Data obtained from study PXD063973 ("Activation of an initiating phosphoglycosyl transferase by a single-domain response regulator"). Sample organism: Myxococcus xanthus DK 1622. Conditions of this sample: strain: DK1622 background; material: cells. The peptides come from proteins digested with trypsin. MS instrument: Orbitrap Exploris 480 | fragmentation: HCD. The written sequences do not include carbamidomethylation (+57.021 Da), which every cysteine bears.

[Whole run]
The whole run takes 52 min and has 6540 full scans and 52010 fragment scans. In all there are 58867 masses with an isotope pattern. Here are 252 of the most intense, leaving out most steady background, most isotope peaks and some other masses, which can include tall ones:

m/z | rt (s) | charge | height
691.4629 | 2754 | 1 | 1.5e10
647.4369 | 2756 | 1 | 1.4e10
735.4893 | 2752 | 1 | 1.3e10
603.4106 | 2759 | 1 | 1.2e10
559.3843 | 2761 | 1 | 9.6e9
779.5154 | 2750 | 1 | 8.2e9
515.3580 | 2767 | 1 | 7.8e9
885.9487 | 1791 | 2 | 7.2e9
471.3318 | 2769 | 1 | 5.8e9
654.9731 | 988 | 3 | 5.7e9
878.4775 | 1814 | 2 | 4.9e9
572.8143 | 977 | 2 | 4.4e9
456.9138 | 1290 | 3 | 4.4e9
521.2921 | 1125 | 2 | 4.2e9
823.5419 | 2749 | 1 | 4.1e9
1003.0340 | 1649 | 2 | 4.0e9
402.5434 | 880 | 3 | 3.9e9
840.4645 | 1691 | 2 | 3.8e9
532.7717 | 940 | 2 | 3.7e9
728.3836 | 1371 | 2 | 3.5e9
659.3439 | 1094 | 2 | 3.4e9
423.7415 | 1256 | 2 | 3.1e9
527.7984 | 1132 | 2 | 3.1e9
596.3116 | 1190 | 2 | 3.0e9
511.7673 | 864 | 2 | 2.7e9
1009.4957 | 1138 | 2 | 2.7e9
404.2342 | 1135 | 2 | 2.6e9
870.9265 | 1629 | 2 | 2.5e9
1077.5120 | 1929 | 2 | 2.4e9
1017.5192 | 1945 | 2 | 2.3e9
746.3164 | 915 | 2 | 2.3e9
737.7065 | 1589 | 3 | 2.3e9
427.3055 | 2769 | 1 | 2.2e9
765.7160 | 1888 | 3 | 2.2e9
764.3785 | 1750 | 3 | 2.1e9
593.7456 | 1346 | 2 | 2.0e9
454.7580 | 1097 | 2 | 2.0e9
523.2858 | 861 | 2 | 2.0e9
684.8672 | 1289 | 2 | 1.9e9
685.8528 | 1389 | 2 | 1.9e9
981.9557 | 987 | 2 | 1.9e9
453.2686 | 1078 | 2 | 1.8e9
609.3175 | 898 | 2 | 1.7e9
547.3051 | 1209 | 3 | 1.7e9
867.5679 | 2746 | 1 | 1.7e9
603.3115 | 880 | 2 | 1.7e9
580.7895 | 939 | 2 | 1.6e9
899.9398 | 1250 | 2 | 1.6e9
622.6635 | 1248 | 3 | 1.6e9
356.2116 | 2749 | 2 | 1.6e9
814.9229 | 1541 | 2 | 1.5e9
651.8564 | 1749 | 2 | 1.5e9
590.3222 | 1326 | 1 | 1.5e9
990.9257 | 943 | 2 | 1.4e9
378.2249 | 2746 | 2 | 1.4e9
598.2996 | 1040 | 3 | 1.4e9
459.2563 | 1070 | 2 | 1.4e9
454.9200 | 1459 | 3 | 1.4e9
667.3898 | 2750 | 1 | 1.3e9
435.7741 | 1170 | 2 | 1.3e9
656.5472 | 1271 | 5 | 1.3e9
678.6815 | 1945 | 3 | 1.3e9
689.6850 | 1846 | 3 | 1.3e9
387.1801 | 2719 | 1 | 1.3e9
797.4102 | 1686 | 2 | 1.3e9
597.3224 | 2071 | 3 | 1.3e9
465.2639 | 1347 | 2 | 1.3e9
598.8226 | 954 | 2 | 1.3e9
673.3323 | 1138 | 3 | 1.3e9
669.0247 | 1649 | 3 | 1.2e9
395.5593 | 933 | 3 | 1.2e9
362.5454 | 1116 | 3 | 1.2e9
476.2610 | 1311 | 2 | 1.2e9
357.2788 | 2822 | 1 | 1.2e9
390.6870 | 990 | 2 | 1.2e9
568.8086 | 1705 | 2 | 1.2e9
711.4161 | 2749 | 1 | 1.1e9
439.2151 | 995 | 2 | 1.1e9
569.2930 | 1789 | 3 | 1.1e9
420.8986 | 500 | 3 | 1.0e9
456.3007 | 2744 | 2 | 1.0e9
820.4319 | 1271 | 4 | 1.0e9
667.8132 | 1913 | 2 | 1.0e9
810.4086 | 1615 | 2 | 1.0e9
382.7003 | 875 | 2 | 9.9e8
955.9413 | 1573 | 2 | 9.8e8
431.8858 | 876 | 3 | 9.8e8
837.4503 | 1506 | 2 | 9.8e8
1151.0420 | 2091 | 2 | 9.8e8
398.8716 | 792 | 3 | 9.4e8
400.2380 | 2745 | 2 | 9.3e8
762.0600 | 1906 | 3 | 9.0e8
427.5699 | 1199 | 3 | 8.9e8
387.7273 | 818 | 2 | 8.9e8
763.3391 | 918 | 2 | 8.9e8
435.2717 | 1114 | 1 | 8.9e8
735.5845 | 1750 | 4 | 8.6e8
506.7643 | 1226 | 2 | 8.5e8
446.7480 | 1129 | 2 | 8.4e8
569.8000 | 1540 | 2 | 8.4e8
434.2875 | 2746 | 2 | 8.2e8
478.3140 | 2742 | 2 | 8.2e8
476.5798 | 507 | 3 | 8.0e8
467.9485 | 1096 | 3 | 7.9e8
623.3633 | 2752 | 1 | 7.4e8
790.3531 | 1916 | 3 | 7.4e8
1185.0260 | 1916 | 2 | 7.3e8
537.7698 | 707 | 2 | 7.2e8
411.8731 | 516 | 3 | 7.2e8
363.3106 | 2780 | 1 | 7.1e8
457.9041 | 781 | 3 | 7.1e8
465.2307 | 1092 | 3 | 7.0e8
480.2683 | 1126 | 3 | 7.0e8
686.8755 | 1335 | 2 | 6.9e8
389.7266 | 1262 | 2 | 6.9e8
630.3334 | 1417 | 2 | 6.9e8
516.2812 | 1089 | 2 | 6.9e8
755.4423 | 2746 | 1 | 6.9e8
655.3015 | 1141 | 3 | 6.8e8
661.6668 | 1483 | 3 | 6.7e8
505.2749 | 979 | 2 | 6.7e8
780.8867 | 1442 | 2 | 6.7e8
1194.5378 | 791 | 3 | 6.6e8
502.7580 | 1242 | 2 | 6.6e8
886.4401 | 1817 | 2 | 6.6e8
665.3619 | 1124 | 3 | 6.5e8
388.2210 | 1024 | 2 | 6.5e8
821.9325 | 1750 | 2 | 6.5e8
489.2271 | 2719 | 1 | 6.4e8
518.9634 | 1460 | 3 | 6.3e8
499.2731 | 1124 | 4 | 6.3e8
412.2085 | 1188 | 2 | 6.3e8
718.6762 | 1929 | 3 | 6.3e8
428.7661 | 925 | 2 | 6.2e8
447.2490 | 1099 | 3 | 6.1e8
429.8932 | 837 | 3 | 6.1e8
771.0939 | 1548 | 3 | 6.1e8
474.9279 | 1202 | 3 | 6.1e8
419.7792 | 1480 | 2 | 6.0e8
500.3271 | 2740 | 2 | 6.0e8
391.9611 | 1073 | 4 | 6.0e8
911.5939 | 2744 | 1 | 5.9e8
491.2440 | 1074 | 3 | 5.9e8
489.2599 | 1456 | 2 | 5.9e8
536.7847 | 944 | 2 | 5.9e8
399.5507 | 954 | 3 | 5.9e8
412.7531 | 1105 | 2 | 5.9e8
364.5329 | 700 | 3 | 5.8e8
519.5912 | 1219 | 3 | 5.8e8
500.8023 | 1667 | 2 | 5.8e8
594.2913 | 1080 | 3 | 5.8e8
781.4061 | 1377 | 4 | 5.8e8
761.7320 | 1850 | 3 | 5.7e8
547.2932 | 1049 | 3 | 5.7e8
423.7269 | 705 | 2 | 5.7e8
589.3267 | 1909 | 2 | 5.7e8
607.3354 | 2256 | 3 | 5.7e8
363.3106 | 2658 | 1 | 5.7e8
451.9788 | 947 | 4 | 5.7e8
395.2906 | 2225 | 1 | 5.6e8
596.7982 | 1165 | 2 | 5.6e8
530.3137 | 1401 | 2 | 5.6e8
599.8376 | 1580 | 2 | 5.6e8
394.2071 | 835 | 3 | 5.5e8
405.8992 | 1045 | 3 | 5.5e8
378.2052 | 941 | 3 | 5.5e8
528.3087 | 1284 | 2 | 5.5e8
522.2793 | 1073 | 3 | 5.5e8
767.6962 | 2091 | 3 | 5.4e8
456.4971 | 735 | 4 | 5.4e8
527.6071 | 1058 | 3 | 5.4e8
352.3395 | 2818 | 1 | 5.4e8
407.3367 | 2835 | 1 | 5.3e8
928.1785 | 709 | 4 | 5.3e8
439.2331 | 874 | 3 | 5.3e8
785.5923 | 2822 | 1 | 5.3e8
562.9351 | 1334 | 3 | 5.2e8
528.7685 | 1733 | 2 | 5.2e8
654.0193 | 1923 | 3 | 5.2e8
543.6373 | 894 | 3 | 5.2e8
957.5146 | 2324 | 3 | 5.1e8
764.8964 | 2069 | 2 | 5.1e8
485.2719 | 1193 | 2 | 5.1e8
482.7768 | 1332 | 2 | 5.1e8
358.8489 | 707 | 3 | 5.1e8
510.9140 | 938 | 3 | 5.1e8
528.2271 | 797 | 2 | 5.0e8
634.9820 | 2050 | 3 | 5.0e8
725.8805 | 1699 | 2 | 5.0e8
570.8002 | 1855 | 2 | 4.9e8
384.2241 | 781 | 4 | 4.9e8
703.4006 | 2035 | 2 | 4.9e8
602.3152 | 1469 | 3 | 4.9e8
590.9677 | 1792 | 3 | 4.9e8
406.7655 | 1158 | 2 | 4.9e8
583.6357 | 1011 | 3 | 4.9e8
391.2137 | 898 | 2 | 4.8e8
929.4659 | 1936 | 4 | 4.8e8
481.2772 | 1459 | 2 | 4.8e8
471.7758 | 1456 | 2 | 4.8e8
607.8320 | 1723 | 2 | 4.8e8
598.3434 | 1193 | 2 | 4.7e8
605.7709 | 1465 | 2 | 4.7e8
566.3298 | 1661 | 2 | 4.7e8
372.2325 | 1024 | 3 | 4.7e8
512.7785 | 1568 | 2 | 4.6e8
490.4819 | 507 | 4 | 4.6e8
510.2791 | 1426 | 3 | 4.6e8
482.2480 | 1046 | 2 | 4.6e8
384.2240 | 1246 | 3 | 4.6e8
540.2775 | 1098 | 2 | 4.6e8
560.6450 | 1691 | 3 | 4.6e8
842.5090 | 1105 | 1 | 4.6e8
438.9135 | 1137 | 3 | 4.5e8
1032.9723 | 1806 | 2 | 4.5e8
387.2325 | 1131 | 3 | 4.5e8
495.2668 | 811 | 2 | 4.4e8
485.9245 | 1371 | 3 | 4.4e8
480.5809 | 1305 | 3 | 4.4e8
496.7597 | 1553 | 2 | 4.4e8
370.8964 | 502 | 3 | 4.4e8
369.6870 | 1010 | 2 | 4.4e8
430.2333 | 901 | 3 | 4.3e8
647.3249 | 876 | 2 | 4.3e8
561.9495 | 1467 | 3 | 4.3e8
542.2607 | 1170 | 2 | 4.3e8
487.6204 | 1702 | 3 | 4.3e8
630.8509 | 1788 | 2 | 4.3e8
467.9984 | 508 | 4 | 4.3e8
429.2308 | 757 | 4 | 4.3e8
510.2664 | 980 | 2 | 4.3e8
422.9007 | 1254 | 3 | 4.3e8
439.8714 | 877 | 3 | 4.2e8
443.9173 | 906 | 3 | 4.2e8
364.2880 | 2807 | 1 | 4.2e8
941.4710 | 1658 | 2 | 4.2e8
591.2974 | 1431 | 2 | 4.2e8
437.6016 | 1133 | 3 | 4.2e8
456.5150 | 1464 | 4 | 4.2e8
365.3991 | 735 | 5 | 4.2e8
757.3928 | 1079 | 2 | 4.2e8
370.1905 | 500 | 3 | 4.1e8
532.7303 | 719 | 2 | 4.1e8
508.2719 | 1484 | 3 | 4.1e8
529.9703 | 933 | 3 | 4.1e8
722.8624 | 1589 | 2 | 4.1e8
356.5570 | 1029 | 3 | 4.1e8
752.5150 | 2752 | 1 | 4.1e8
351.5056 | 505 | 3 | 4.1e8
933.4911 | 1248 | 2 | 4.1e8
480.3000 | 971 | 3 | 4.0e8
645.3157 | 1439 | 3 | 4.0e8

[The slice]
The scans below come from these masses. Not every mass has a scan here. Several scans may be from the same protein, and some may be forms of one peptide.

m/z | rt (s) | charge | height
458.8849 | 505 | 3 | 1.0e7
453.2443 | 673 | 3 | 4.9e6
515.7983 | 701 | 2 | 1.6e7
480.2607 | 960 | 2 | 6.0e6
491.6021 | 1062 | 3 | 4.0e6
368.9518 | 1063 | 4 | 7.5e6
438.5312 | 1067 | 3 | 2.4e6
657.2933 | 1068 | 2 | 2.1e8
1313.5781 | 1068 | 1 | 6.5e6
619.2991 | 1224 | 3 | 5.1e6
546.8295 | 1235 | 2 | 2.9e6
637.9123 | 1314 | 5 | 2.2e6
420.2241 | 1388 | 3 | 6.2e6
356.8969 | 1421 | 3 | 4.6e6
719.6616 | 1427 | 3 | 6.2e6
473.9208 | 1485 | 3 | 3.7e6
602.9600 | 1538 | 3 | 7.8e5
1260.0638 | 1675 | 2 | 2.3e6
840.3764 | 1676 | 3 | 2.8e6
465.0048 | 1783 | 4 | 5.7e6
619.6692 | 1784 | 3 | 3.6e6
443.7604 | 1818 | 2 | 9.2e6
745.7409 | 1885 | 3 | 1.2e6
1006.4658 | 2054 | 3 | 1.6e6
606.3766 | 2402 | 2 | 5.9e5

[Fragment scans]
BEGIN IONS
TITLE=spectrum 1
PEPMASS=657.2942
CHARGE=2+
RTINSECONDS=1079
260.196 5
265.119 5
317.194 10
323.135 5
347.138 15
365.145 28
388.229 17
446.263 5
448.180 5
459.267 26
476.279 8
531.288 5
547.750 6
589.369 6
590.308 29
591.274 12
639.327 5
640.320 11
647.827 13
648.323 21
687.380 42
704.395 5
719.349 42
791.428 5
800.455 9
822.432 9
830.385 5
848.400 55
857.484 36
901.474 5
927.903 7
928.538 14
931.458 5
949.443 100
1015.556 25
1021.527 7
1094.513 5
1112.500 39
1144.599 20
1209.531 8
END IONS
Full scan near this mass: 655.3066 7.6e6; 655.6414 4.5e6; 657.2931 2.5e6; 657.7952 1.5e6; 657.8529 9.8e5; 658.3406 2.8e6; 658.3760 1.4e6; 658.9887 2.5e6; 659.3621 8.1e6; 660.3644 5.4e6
Fragment annotation: 317.194 is y3 +AAR, 388.229 is y4 +A, 459.267 is y5 +A, 590.308 is y6 +M, 719.349 is y7 +E, 848.400 is y8 +E, 949.443 is y9 +T, 1112.500 is y10 +Y, 365.145 is b3 +NSY, 830.385 is y8-H2O, 547.750 is y10-H2O^2, 591.274 is y11-H2O^2, 347.138 is b3-H2O, 448.180 is b4-H2O, 265.119 is int. YT
Call: NSYTEEMAAAAR 0.99
Source protein: 2-oxoisovalerate dehydrogenase subunit alpha (MXAN_4564, Q1D3P1)
Likely co-fragmented peptide: AVESAGIGVQEVR (2+), giving 531.288 is y4, 687.380 is y6, 857.484 is y8, 1015.556 is y10, 1144.599 is y11

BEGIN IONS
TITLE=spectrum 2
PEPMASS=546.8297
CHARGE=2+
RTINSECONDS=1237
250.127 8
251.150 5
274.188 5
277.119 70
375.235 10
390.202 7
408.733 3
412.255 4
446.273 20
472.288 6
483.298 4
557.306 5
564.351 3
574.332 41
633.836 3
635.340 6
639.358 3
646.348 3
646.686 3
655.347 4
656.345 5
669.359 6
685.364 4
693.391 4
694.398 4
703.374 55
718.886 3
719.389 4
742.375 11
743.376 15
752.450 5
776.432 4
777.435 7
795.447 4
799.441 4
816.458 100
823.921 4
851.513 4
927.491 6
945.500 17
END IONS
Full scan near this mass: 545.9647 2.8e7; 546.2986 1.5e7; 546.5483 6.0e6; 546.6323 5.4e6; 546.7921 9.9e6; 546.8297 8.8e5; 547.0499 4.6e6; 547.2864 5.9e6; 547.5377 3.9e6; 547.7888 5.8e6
Fragment annotation: 639.358 is y7, 752.450 is y8 +L, 851.513 is y9 +V
Call: IQVLAAAPPGR 0.90
Source protein: Uncharacterized protein (MXAN_0027, Q1DGB3)
Likely co-fragmented peptide: HLVTLETVSGDAPAPK (3+), giving 251.150 is b2, 412.255 is y4, 564.351 is b5, 693.391 is b6, 742.375 is y8

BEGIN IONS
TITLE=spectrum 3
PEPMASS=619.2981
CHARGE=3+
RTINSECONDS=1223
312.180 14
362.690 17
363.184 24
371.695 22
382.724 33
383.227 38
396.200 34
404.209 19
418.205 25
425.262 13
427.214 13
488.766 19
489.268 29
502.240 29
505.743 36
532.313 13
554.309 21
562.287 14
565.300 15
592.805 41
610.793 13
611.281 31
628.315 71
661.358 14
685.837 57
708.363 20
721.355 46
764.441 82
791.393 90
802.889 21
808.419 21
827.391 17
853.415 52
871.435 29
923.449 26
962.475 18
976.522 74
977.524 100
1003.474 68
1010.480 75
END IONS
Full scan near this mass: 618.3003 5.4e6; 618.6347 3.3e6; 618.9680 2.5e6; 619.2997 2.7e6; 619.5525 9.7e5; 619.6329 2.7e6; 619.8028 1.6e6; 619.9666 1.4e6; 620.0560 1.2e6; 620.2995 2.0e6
Fragment annotation: 565.300 is y4, 791.393 is y6 +PE, 396.200 is y6^2, 1003.474 is y8 +PD, 502.240 is y8^2, 363.184 is b6^2, 853.415 is b7 +Q, 427.214 is b7^2, 611.281 is b5-NH3, 418.205 is b7-H2O^2
Call: QVRDEPQPDPESIW[Dioxidation]K 0.35
Source protein: 2-oxoisovalerate dehydrogenase subunit alpha (MXAN_4564, Q1D3P1), if the peptide is right

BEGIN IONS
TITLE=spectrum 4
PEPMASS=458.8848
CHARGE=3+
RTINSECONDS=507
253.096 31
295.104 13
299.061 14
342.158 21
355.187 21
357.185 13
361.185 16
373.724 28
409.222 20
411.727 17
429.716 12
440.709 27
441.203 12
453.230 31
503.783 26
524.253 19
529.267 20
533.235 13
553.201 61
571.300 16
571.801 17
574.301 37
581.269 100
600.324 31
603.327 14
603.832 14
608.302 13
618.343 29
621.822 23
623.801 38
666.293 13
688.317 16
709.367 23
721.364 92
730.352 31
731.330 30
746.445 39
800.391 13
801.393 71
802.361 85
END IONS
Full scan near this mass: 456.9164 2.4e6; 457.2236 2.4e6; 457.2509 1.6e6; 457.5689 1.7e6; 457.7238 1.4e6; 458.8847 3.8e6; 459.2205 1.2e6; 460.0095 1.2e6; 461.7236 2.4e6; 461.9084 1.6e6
Fragment annotation: 409.222 is y3 +YAR, 524.253 is y4 +D, 581.269 is y5 +G, 709.367 is y6 +K, 355.187 is y6^2, 411.727 is y7^2 +L, 253.096 is b2 +HD, 553.201 is b5 +GQD, 666.293 is b6 +L
Call: HDGQDLKGDYAR 0.99
Source protein: SpoVR-like protein (MXAN_5828, Q1D058)

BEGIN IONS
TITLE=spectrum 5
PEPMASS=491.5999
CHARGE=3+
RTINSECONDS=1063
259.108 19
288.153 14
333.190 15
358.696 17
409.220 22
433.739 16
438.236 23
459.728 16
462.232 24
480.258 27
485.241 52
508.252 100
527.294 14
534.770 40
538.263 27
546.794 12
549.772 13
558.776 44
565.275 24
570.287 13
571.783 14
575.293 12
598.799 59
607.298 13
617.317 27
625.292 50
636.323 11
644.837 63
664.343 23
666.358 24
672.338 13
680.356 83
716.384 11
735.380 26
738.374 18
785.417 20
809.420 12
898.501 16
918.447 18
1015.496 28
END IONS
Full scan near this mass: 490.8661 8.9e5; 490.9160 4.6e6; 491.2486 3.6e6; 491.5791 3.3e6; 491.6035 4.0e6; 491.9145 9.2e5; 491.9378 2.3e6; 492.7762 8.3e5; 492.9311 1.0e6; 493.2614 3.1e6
Fragment annotation: 438.236 is y4, 575.293 is y5 +H, 288.153 is y5^2, 644.837 is y11^2, 680.356 is y12^2 +A, 785.417 is b7, 898.501 is b8 +I, 546.794 is b10^2 +HG, 636.323 is y11-NH3^2
Call: LASLRDEIHGYAK 0.99
Source protein: SpoVR-like protein (MXAN_5828, Q1D058)

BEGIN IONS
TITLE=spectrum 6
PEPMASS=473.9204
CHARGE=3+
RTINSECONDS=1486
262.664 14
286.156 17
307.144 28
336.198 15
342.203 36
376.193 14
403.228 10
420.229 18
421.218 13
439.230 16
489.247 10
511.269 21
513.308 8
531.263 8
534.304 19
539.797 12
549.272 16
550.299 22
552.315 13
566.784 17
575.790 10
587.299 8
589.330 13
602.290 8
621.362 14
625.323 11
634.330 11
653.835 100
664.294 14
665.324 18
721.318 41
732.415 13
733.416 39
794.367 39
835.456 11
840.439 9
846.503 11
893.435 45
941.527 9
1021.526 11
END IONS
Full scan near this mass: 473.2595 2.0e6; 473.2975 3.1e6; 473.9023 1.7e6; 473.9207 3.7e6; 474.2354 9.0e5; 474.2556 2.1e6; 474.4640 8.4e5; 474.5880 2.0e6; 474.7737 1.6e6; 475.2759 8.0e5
Fragment annotation: 403.228 is y3 +IDR, 550.299 is y4 +F, 665.324 is y5 +D, 794.367 is y6 +E, 893.435 is y7 +V, 1021.526 is y8 +K, 511.269 is y8^2, 575.790 is y9^2 +E, 625.323 is y10^2 +V, 653.835 is y11^2 +G, 566.784 is y9-H2O^2
Call: IGVEKVEDFIDR 0.99
Source protein: SpoVR-like protein (MXAN_5828, Q1D058)

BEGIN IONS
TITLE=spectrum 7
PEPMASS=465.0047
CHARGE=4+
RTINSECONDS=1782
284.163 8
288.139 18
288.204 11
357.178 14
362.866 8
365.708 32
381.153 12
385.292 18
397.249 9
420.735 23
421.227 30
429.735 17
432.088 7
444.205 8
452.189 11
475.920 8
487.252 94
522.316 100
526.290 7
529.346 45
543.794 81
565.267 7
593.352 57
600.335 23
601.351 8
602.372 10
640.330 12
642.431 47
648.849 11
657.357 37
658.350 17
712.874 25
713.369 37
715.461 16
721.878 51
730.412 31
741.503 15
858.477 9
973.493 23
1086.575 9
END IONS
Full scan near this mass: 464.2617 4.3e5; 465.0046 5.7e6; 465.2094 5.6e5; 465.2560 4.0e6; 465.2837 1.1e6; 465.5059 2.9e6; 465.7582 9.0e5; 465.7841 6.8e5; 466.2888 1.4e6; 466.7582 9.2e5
Fragment annotation: 288.204 is y2 +IR, 522.316 is y4 +PH, 593.352 is y5 +A, 730.412 is y6 +H, 365.708 is y6^2, 858.477 is y7 +Q, 429.735 is y7^2, 973.493 is y8 +D, 487.252 is y8^2, 1086.575 is y9 +I, 543.794 is y9^2, 362.866 is y9^3, 600.335 is y10^2 +L, 657.357 is y11^2 +N, 721.878 is y12^2 +E, 658.350 is b6, 421.227 is y7-NH3^2, 648.849 is y11-NH3^2, 712.874 is y12-H2O^2, 713.369 is y12-NH3^2, 284.163 is b3-H2O, 397.249 is b4-H2O, 526.290 is b5-H2O, 640.330 is b6-H2O, 357.178 is int. LEN, 381.153 is int. DQH, 452.189 is int. DQHA
Call: TLSLENLIDQHAPHIR 0.99
Source protein: SpoVR-like protein (MXAN_5828, Q1D058)

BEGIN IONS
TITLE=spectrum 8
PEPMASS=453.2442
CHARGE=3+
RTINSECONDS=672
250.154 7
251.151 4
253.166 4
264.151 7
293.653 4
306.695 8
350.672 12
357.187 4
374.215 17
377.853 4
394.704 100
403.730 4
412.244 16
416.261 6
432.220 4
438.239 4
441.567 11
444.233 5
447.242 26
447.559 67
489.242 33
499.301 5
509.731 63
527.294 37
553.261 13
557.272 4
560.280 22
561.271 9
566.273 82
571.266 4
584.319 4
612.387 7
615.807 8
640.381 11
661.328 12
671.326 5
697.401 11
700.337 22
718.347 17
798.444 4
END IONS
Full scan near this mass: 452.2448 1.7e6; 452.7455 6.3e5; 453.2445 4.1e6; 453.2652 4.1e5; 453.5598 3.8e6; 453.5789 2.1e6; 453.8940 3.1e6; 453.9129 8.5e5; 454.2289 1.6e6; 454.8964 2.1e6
Fragment annotation: 374.215 is y3 +QAR, 489.242 is y4 +D, 560.280 is y5 +A, 661.328 is y6 +T, 718.347 is y7 +G, 527.294 is b4, 264.151 is b4^2, 640.381 is b5 +L, 697.401 is b6 +G, 798.444 is b7 +T, 357.187 is y3-NH3, 700.337 is y7-H2O, 350.672 is y7-H2O^2, 253.166 is b2-NH3, 499.301 is a4, 612.387 is a5, 447.242 is precursor-H2O^3
Call: LREQLGTADQAR 0.99
Source protein: histidine kinase (MXAN_6223, Q1CZ19)

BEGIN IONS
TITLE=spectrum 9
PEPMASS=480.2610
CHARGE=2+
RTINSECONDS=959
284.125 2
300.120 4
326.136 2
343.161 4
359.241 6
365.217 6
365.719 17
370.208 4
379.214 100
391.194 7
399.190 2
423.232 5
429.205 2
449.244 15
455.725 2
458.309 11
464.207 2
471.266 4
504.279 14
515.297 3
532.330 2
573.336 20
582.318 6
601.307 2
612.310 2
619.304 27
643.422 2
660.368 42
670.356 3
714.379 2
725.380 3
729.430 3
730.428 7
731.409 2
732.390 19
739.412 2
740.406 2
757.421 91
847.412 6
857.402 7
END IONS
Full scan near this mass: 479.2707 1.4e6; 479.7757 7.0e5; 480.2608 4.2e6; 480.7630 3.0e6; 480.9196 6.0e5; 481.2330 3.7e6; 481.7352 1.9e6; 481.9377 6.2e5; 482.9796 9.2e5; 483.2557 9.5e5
Fragment annotation: 359.241 is y3 +LAR, 458.309 is y4 +V, 573.336 is y5 +D, 660.368 is y6 +S, 757.421 is y7 +P, 379.214 is y7^2, 739.412 is y7-H2O, 370.208 is y7-H2O^2, 300.120 is int. PSD, 399.190 is int. PSDV
Call: TTPSDVLAR 0.99
Source protein: histidine kinase (MXAN_6223, Q1CZ19)

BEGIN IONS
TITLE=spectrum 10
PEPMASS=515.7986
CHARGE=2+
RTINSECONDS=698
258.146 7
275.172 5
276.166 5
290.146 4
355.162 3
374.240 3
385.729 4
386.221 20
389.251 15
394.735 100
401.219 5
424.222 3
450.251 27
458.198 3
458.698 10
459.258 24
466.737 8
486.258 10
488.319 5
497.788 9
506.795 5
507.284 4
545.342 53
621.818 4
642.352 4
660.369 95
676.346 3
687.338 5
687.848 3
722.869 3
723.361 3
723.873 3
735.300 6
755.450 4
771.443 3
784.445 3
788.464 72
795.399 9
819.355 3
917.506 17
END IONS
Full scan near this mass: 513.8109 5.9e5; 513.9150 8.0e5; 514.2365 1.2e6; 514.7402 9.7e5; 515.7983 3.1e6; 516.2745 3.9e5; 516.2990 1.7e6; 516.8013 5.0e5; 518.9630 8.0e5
Fragment annotation: 276.166 is y2 +TR, 389.251 is y3 +L, 488.319 is y4 +V, 545.342 is y5 +G, 660.369 is y6 +D, 788.464 is y7 +K, 394.735 is y7^2, 917.506 is y8 +E, 459.258 is y8^2, 486.258 is b4, 642.352 is b6 +GV, 771.443 is y7-NH3, 385.729 is y7-H2O^2, 386.221 is y7-NH3^2, 450.251 is y8-H2O^2, 506.795 is precursor-H2O^2, 507.284 is precursor-NH3^2, 258.146 is int. EK
Call: LEKDGVLTR 0.99
Source protein: 2-oxoisovalerate dehydrogenase subunit alpha (MXAN_4564, Q1D3P1)

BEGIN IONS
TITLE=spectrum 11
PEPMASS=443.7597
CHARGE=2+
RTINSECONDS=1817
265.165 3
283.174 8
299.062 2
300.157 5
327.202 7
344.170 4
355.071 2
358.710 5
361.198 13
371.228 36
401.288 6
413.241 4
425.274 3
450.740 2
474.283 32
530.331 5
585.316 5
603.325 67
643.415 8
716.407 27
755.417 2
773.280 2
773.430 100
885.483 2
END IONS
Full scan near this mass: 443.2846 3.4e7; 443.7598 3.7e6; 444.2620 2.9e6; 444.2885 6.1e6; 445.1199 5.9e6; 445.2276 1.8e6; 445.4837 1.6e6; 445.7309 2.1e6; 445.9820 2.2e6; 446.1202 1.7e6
Fragment annotation: 361.198 is y2 +WR, 474.283 is y3 +L, 603.325 is y4 +E, 716.407 is y5 +I, 358.710 is y5^2, 773.430 is y6 +G, 413.241 is b4, 344.170 is y2-NH3, 585.316 is y4-H2O, 755.417 is y6-H2O, 300.157 is int. GIE
Call: LGIELWR 0.99
Source protein: SpoVR-like protein (MXAN_5828, Q1D058)

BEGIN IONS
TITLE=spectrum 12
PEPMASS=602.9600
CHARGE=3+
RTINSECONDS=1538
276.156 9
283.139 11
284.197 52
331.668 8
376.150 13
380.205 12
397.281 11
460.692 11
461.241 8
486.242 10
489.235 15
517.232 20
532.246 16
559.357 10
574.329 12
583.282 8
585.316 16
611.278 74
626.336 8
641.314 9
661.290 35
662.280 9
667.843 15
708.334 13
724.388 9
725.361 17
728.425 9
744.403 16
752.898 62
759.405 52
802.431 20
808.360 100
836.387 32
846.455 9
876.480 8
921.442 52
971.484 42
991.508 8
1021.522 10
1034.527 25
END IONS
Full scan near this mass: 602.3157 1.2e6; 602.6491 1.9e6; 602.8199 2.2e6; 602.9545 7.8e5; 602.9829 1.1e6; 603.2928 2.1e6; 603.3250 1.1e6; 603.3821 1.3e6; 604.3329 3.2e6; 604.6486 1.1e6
Fragment annotation: 759.405 is y6, 380.205 is y6^2, 971.484 is y8 +PD, 486.242 is y8^2, 611.278 is b5, 708.334 is b6 +P, 836.387 is b7 +Q, 583.282 is a5
Call: [Gln->pyro-Glu]-QVRDEPQPDPESIWK 0.90
Source protein: 2-oxoisovalerate dehydrogenase subunit alpha (MXAN_4564, Q1D3P1)

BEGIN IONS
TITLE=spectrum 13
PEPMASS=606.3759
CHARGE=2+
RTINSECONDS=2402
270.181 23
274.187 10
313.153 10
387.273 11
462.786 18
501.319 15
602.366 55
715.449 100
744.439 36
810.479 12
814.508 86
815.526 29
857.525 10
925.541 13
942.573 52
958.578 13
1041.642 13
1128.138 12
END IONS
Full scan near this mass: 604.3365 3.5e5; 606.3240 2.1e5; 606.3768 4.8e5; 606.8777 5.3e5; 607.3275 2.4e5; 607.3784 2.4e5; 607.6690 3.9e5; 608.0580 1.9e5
Fragment annotation: 274.187 is y2 +VR, 387.273 is y3 +L, 501.319 is y4 +N, 602.366 is y5 +T, 715.449 is y6 +L, 814.508 is y7 +V, 942.573 is y8 +Q, 1041.642 is y9 +V, 270.181 is b3 +GLV, 925.541 is y8-NH3, 462.786 is y8-H2O^2
Call: GLVQVLTNLVR 0.99
Source protein: histidine kinase (MXAN_6223, Q1CZ19)

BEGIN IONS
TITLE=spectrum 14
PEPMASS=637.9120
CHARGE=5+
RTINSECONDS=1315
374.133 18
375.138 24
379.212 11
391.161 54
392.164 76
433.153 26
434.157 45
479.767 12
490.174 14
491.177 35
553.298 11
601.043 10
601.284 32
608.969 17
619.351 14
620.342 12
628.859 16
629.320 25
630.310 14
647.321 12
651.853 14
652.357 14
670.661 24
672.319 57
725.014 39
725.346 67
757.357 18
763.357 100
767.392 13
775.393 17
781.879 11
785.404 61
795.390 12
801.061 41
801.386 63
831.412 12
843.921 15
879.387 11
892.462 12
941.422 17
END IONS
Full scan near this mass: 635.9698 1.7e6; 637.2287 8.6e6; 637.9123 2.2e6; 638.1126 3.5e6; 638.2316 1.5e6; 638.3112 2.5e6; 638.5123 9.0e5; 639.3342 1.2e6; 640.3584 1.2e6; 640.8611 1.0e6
Fragment annotation: 775.393 is y15^2, 843.921 is y16^2 +H, 670.661 is y19^3 +ADH, 725.014 is y20^3 +Y, 763.357 is y21^3 +D, 672.319 is b6, 785.404 is b7 +I, 767.392 is b7-H2O, 725.346 is y20^3+i
Call: ALKDDEIIDYADHHSGTMGTRPGAINPYK 0.90
Source protein: SpoVR-like protein (MXAN_5828, Q1D058)

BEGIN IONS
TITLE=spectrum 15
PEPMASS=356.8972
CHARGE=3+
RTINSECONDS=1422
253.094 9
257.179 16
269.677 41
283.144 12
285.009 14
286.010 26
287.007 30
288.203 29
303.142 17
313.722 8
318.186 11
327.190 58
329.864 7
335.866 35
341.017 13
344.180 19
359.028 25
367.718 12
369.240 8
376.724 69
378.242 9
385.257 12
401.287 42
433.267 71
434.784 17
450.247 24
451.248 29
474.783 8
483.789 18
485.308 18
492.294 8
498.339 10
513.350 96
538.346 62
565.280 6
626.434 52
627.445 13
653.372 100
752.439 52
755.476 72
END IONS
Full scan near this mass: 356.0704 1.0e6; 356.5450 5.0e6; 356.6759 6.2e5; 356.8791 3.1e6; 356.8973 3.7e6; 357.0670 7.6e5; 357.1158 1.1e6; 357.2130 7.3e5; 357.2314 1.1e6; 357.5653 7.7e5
Fragment annotation: 513.350 is y4, 257.179 is y4^2, 626.434 is y5 +L, 313.722 is y5^2, 755.476 is y6 +E, 378.242 is y6^2, 434.784 is y7^2 +L, 485.308 is y8^2 +T, 369.240 is y6-H2O^2, 344.180 is int. TLE
Call: VTLELPLRK 0.99
Source protein: histidine kinase (MXAN_6223, Q1CZ19)
Likely co-fragmented peptide: TTLVDHLLR (3+), giving 288.203 is y2, 401.287 is y3, 538.346 is y4, 653.372 is y5, 752.439 is y6

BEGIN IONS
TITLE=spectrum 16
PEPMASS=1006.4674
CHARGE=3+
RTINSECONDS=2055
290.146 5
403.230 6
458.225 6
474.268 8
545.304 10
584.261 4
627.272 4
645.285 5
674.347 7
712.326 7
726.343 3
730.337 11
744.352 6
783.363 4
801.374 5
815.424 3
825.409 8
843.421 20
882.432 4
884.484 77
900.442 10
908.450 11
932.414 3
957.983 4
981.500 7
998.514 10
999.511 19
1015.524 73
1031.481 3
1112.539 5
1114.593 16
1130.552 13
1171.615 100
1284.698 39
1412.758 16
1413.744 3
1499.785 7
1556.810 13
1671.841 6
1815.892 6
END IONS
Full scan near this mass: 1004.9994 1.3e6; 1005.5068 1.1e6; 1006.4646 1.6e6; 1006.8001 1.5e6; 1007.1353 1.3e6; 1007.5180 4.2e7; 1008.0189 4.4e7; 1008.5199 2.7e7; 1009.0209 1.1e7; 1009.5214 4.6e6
Fragment annotation: 1171.615 is b10
Call: IYELVINNDPCYAYLMESNPEVDQK 0.45 or TLTGWHCCHGTREVTWQCRTSLDR 0.20
Source protein: SpoVR-like protein (MXAN_5828, Q1D058), if the peptide is right

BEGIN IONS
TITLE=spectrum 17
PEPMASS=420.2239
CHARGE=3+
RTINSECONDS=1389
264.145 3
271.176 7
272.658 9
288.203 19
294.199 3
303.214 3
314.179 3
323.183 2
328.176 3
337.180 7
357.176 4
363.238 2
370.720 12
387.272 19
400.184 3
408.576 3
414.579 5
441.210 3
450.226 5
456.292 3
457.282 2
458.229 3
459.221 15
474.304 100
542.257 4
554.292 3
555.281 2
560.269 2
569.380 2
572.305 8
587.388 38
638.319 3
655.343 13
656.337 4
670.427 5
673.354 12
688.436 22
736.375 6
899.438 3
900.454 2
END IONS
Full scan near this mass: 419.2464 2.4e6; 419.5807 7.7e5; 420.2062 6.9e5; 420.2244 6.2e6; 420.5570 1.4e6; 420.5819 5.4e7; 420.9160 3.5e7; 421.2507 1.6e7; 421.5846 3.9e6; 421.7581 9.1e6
Fragment annotation: 303.214 is y2 +KR, 736.375 is y6, 899.438 is y7 +Y, 450.226 is y7^2, 441.210 is y7-H2O^2
Call: LFVYGFNDKR 0.90
Source protein: SpoVR-like protein (MXAN_5828, Q1D058)
Likely co-fragmented peptide: SKNELTLSVLR (3+), giving 288.203 is y2, 387.272 is y3, 459.221 is b4, 474.304 is y4, 572.305 is b5, 587.388 is y5, 673.354 is b6, 688.436 is y6

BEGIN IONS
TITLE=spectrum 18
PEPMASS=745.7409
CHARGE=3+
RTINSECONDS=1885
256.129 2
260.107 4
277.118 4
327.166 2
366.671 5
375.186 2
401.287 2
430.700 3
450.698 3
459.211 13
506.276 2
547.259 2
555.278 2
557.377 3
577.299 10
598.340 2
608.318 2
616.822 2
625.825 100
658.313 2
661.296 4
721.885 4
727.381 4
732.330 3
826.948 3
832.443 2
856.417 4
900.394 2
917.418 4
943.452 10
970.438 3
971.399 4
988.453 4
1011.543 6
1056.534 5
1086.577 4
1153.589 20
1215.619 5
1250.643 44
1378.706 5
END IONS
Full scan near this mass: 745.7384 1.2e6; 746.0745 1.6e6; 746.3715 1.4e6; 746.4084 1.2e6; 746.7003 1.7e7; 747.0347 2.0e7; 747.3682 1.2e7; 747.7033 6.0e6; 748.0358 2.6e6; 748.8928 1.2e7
Fragment annotation: 1011.543 is y10, 506.276 is y10^2, 256.129 is b3 +SPA, 327.166 is b4 +A, 555.278 is b6 +VE
Call: SPAAVEWVGLTLPGEKPEAVGK 0.60
Source protein: PIG-L family deacetylase (MXAN_6192, Q1CZ50), if the peptide is right
Likely co-fragmented peptide: MQSSLNAQGAPPLSEEYLFR (3+), giving 260.107 is b2, 661.296 is b6, 727.381 is y5, 732.330 is b7, 856.417 is y6, 917.418 is b9, 943.452 is y7, 988.453 is b10, 1056.534 is y8, 1153.589 is y9, 1250.643 is y10, 1378.706 is y12

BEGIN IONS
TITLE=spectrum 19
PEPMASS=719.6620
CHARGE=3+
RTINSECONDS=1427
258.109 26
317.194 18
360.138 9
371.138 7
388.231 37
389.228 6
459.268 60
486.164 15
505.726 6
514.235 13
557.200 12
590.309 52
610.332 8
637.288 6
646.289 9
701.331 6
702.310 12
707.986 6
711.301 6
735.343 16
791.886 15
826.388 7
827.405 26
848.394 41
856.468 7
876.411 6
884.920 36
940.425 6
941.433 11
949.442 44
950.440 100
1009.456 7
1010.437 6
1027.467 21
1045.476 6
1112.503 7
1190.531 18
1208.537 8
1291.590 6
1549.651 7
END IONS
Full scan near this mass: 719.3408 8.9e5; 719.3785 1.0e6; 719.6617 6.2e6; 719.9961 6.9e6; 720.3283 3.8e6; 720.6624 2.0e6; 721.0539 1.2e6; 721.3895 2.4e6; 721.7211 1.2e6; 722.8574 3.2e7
Compared with scan 1, the neutral mass is about 843.39 Da heavier. Recurring here: scan 1's y3, y4, y5, y6, y8, y9 and y10. Shifted by that mass: scan 1's b3 to 1208.537 (b10 here).
Fragment annotation: 317.194 is y3 +AAR, 388.231 is y4 +A, 459.268 is y5 +A, 590.309 is y6 +M, 848.394 is y8 +EE, 949.442 is y9 +T, 1112.503 is y10 +Y, 735.343 is y13^2 +RNS, 791.886 is y14^2 +L, 827.405 is y15^2 +A, 884.920 is y16^2 +D, 950.440 is y17^2 +M, 258.109 is b2 +EQ, 1045.476 is b9, 1208.537 is b10 +Y, 876.411 is y16-NH3^2, 371.138 is b3-H2O, 486.164 is b4-H2O, 557.200 is b5-H2O, 826.388 is b7-H2O, 940.425 is b8-H2O, 1027.467 is b9-H2O, 514.235 is b9-H2O^2, 1190.531 is b10-H2O, 646.289 is b11-H2O^2, 711.301 is b12-NH3^2, 1549.651 is b13-H2O, 360.138 is int. TEE
Call: EQMDALRNSYTEEMAAAAR 0.99
Source protein: 2-oxoisovalerate dehydrogenase subunit alpha (MXAN_4564, Q1D3P1)

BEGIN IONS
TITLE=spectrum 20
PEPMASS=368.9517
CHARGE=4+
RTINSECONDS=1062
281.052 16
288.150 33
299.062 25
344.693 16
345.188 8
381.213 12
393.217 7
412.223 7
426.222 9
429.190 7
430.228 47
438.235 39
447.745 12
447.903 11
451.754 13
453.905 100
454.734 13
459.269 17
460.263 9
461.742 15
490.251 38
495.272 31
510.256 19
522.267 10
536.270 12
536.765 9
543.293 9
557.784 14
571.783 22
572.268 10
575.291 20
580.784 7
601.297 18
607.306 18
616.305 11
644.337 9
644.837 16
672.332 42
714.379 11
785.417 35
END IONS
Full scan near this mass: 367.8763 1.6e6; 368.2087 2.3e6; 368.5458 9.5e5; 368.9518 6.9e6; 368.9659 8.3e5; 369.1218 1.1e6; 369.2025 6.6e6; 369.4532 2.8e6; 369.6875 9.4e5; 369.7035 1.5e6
Same neutral mass as scan 5, at another charge and at about the same time. The peaks in common include scan 5's b7, y4, y5, y5^2 and y11^2.
Fragment annotation: 381.213 is y3 +YAK, 438.235 is y4 +G, 575.291 is y5 +H, 288.150 is y5^2, 344.693 is y6^2 +I, 644.837 is y11^2, 430.228 is y11^3, 453.905 is y12^3 +A, 785.417 is b7, 536.270 is y9-NH3^2, 429.190 is int. HGYA
Call: LASLRDEIHGYAK 0.99
Source protein: SpoVR-like protein (MXAN_5828, Q1D058)

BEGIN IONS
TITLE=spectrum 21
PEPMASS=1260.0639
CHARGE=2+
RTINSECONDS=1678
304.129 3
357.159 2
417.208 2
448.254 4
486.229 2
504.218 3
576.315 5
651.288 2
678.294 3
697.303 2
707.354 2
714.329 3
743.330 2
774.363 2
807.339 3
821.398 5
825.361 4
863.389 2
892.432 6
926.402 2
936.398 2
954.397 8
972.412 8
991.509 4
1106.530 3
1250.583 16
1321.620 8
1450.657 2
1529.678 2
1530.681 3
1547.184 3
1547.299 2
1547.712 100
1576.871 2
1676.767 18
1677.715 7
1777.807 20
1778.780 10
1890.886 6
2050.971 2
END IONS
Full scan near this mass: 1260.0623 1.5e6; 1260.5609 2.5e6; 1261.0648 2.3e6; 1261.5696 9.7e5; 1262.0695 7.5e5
Fragment annotation: 448.254 is y4, 576.315 is y5 +Q, 707.354 is y6 +M, 821.398 is y7 +N, 892.432 is y8 +A, 991.509 is y9 +V, 1106.530 is y10 +D, 1250.583 is y12 +GS, 1321.620 is y13 +A, 1450.657 is y14 +E, 1547.712 is y15 +P, 774.363 is y15^2, 1676.767 is y16 +E, 1777.807 is y17 +T, 1890.886 is y18 +L, 972.412 is b8, 1530.681 is y15-NH3, 304.129 is b3-H2O, 825.361 is b7-H2O, 954.397 is b8-H2O, 504.218 is int. CLTE
Call: FSSFCLTEPEAGSDVANMQTTAR 0.99
Source protein: Acyl-CoA dehydrogenase (MXAN_5921, Q1CZW5)

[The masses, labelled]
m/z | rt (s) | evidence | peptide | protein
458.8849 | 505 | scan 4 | HDGQDLKGDYAR | SpoVR-like protein (Q1D058)
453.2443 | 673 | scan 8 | LREQLGTADQAR | histidine kinase (Q1CZ19)
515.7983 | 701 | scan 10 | LEKDGVLTR | 2-oxoisovalerate dehydrogenase subunit alpha (Q1D3P1)
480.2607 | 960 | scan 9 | TTPSDVLAR | histidine kinase (Q1CZ19)
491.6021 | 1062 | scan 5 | LASLRDEIHGYAK | SpoVR-like protein (Q1D058)
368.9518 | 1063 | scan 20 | LASLRDEIHGYAK | SpoVR-like protein (Q1D058)
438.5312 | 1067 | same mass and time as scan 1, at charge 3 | NSYTEEMAAAAR | 2-oxoisovalerate dehydrogenase subunit alpha (Q1D3P1)
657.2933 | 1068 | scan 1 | NSYTEEMAAAAR | 2-oxoisovalerate dehydrogenase subunit alpha (Q1D3P1)
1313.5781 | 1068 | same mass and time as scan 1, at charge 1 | NSYTEEMAAAAR | 2-oxoisovalerate dehydrogenase subunit alpha (Q1D3P1)
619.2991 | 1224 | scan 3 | QVRDEPQPDPESIW[Dioxidation]K (only a guess) | 2-oxoisovalerate dehydrogenase subunit alpha (Q1D3P1), if the peptide is right
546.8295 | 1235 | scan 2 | IQVLAAAPPGR | Uncharacterized protein (Q1DGB3)
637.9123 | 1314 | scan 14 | ALKDDEIIDYADHHSGTMGTRPGAINPYK | SpoVR-like protein (Q1D058)
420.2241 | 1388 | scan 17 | LFVYGFNDKR | SpoVR-like protein (Q1D058)
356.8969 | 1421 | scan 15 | VTLELPLRK | histidine kinase (Q1CZ19)
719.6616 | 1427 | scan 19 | EQMDALRNSYTEEMAAAAR | 2-oxoisovalerate dehydrogenase subunit alpha (Q1D3P1)
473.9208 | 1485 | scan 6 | IGVEKVEDFIDR | SpoVR-like protein (Q1D058)
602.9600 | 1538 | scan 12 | [Gln->pyro-Glu]-QVRDEPQPDPESIWK | 2-oxoisovalerate dehydrogenase subunit alpha (Q1D3P1)
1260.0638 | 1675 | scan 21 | FSSFCLTEPEAGSDVANMQTTAR | Acyl-CoA dehydrogenase (Q1CZW5)
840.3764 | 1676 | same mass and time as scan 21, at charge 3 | FSSFCLTEPEAGSDVANMQTTAR | Acyl-CoA dehydrogenase (Q1CZW5)
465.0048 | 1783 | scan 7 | TLSLENLIDQHAPHIR | SpoVR-like protein (Q1D058)
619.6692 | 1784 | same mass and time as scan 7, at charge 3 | TLSLENLIDQHAPHIR | SpoVR-like protein (Q1D058)
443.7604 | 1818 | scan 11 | LGIELWR | SpoVR-like protein (Q1D058)
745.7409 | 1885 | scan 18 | SPAAVEWVGLTLPGEKPEAVGK (uncertain) | PIG-L family deacetylase (Q1CZ50), if the peptide is right
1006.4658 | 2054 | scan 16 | IYELVINNDPCYAYLMESNPEVDQK (only a guess) | SpoVR-like protein (Q1D058), if the peptide is right
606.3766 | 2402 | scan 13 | GLVQVLTNLVR | histidine kinase (Q1CZ19)

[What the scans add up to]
- Scans 1, 10, 12 and 19: 4 peptides of 2-oxoisovalerate dehydrogenase subunit alpha (MXAN_4564, Q1D3P1). These scans cover residues 287-329 of its 336 residues. Scan 3 may belong here too.
- Scans 4, 5, 6, 7, 11, 14, 17 and 20: 7 peptides of SpoVR-like protein (MXAN_5828, Q1D058). These scans cover residues 9-21, 144-171, 288-323, 388-397 and 445-456 of its 497 residues. Scan 16 may belong here too.
- Scans 8, 9, 13 and 15: 4 peptides of histidine kinase (MXAN_6223, Q1CZ19). These scans cover residues 278-298, 315-325 and 412-420 of its 427 residues.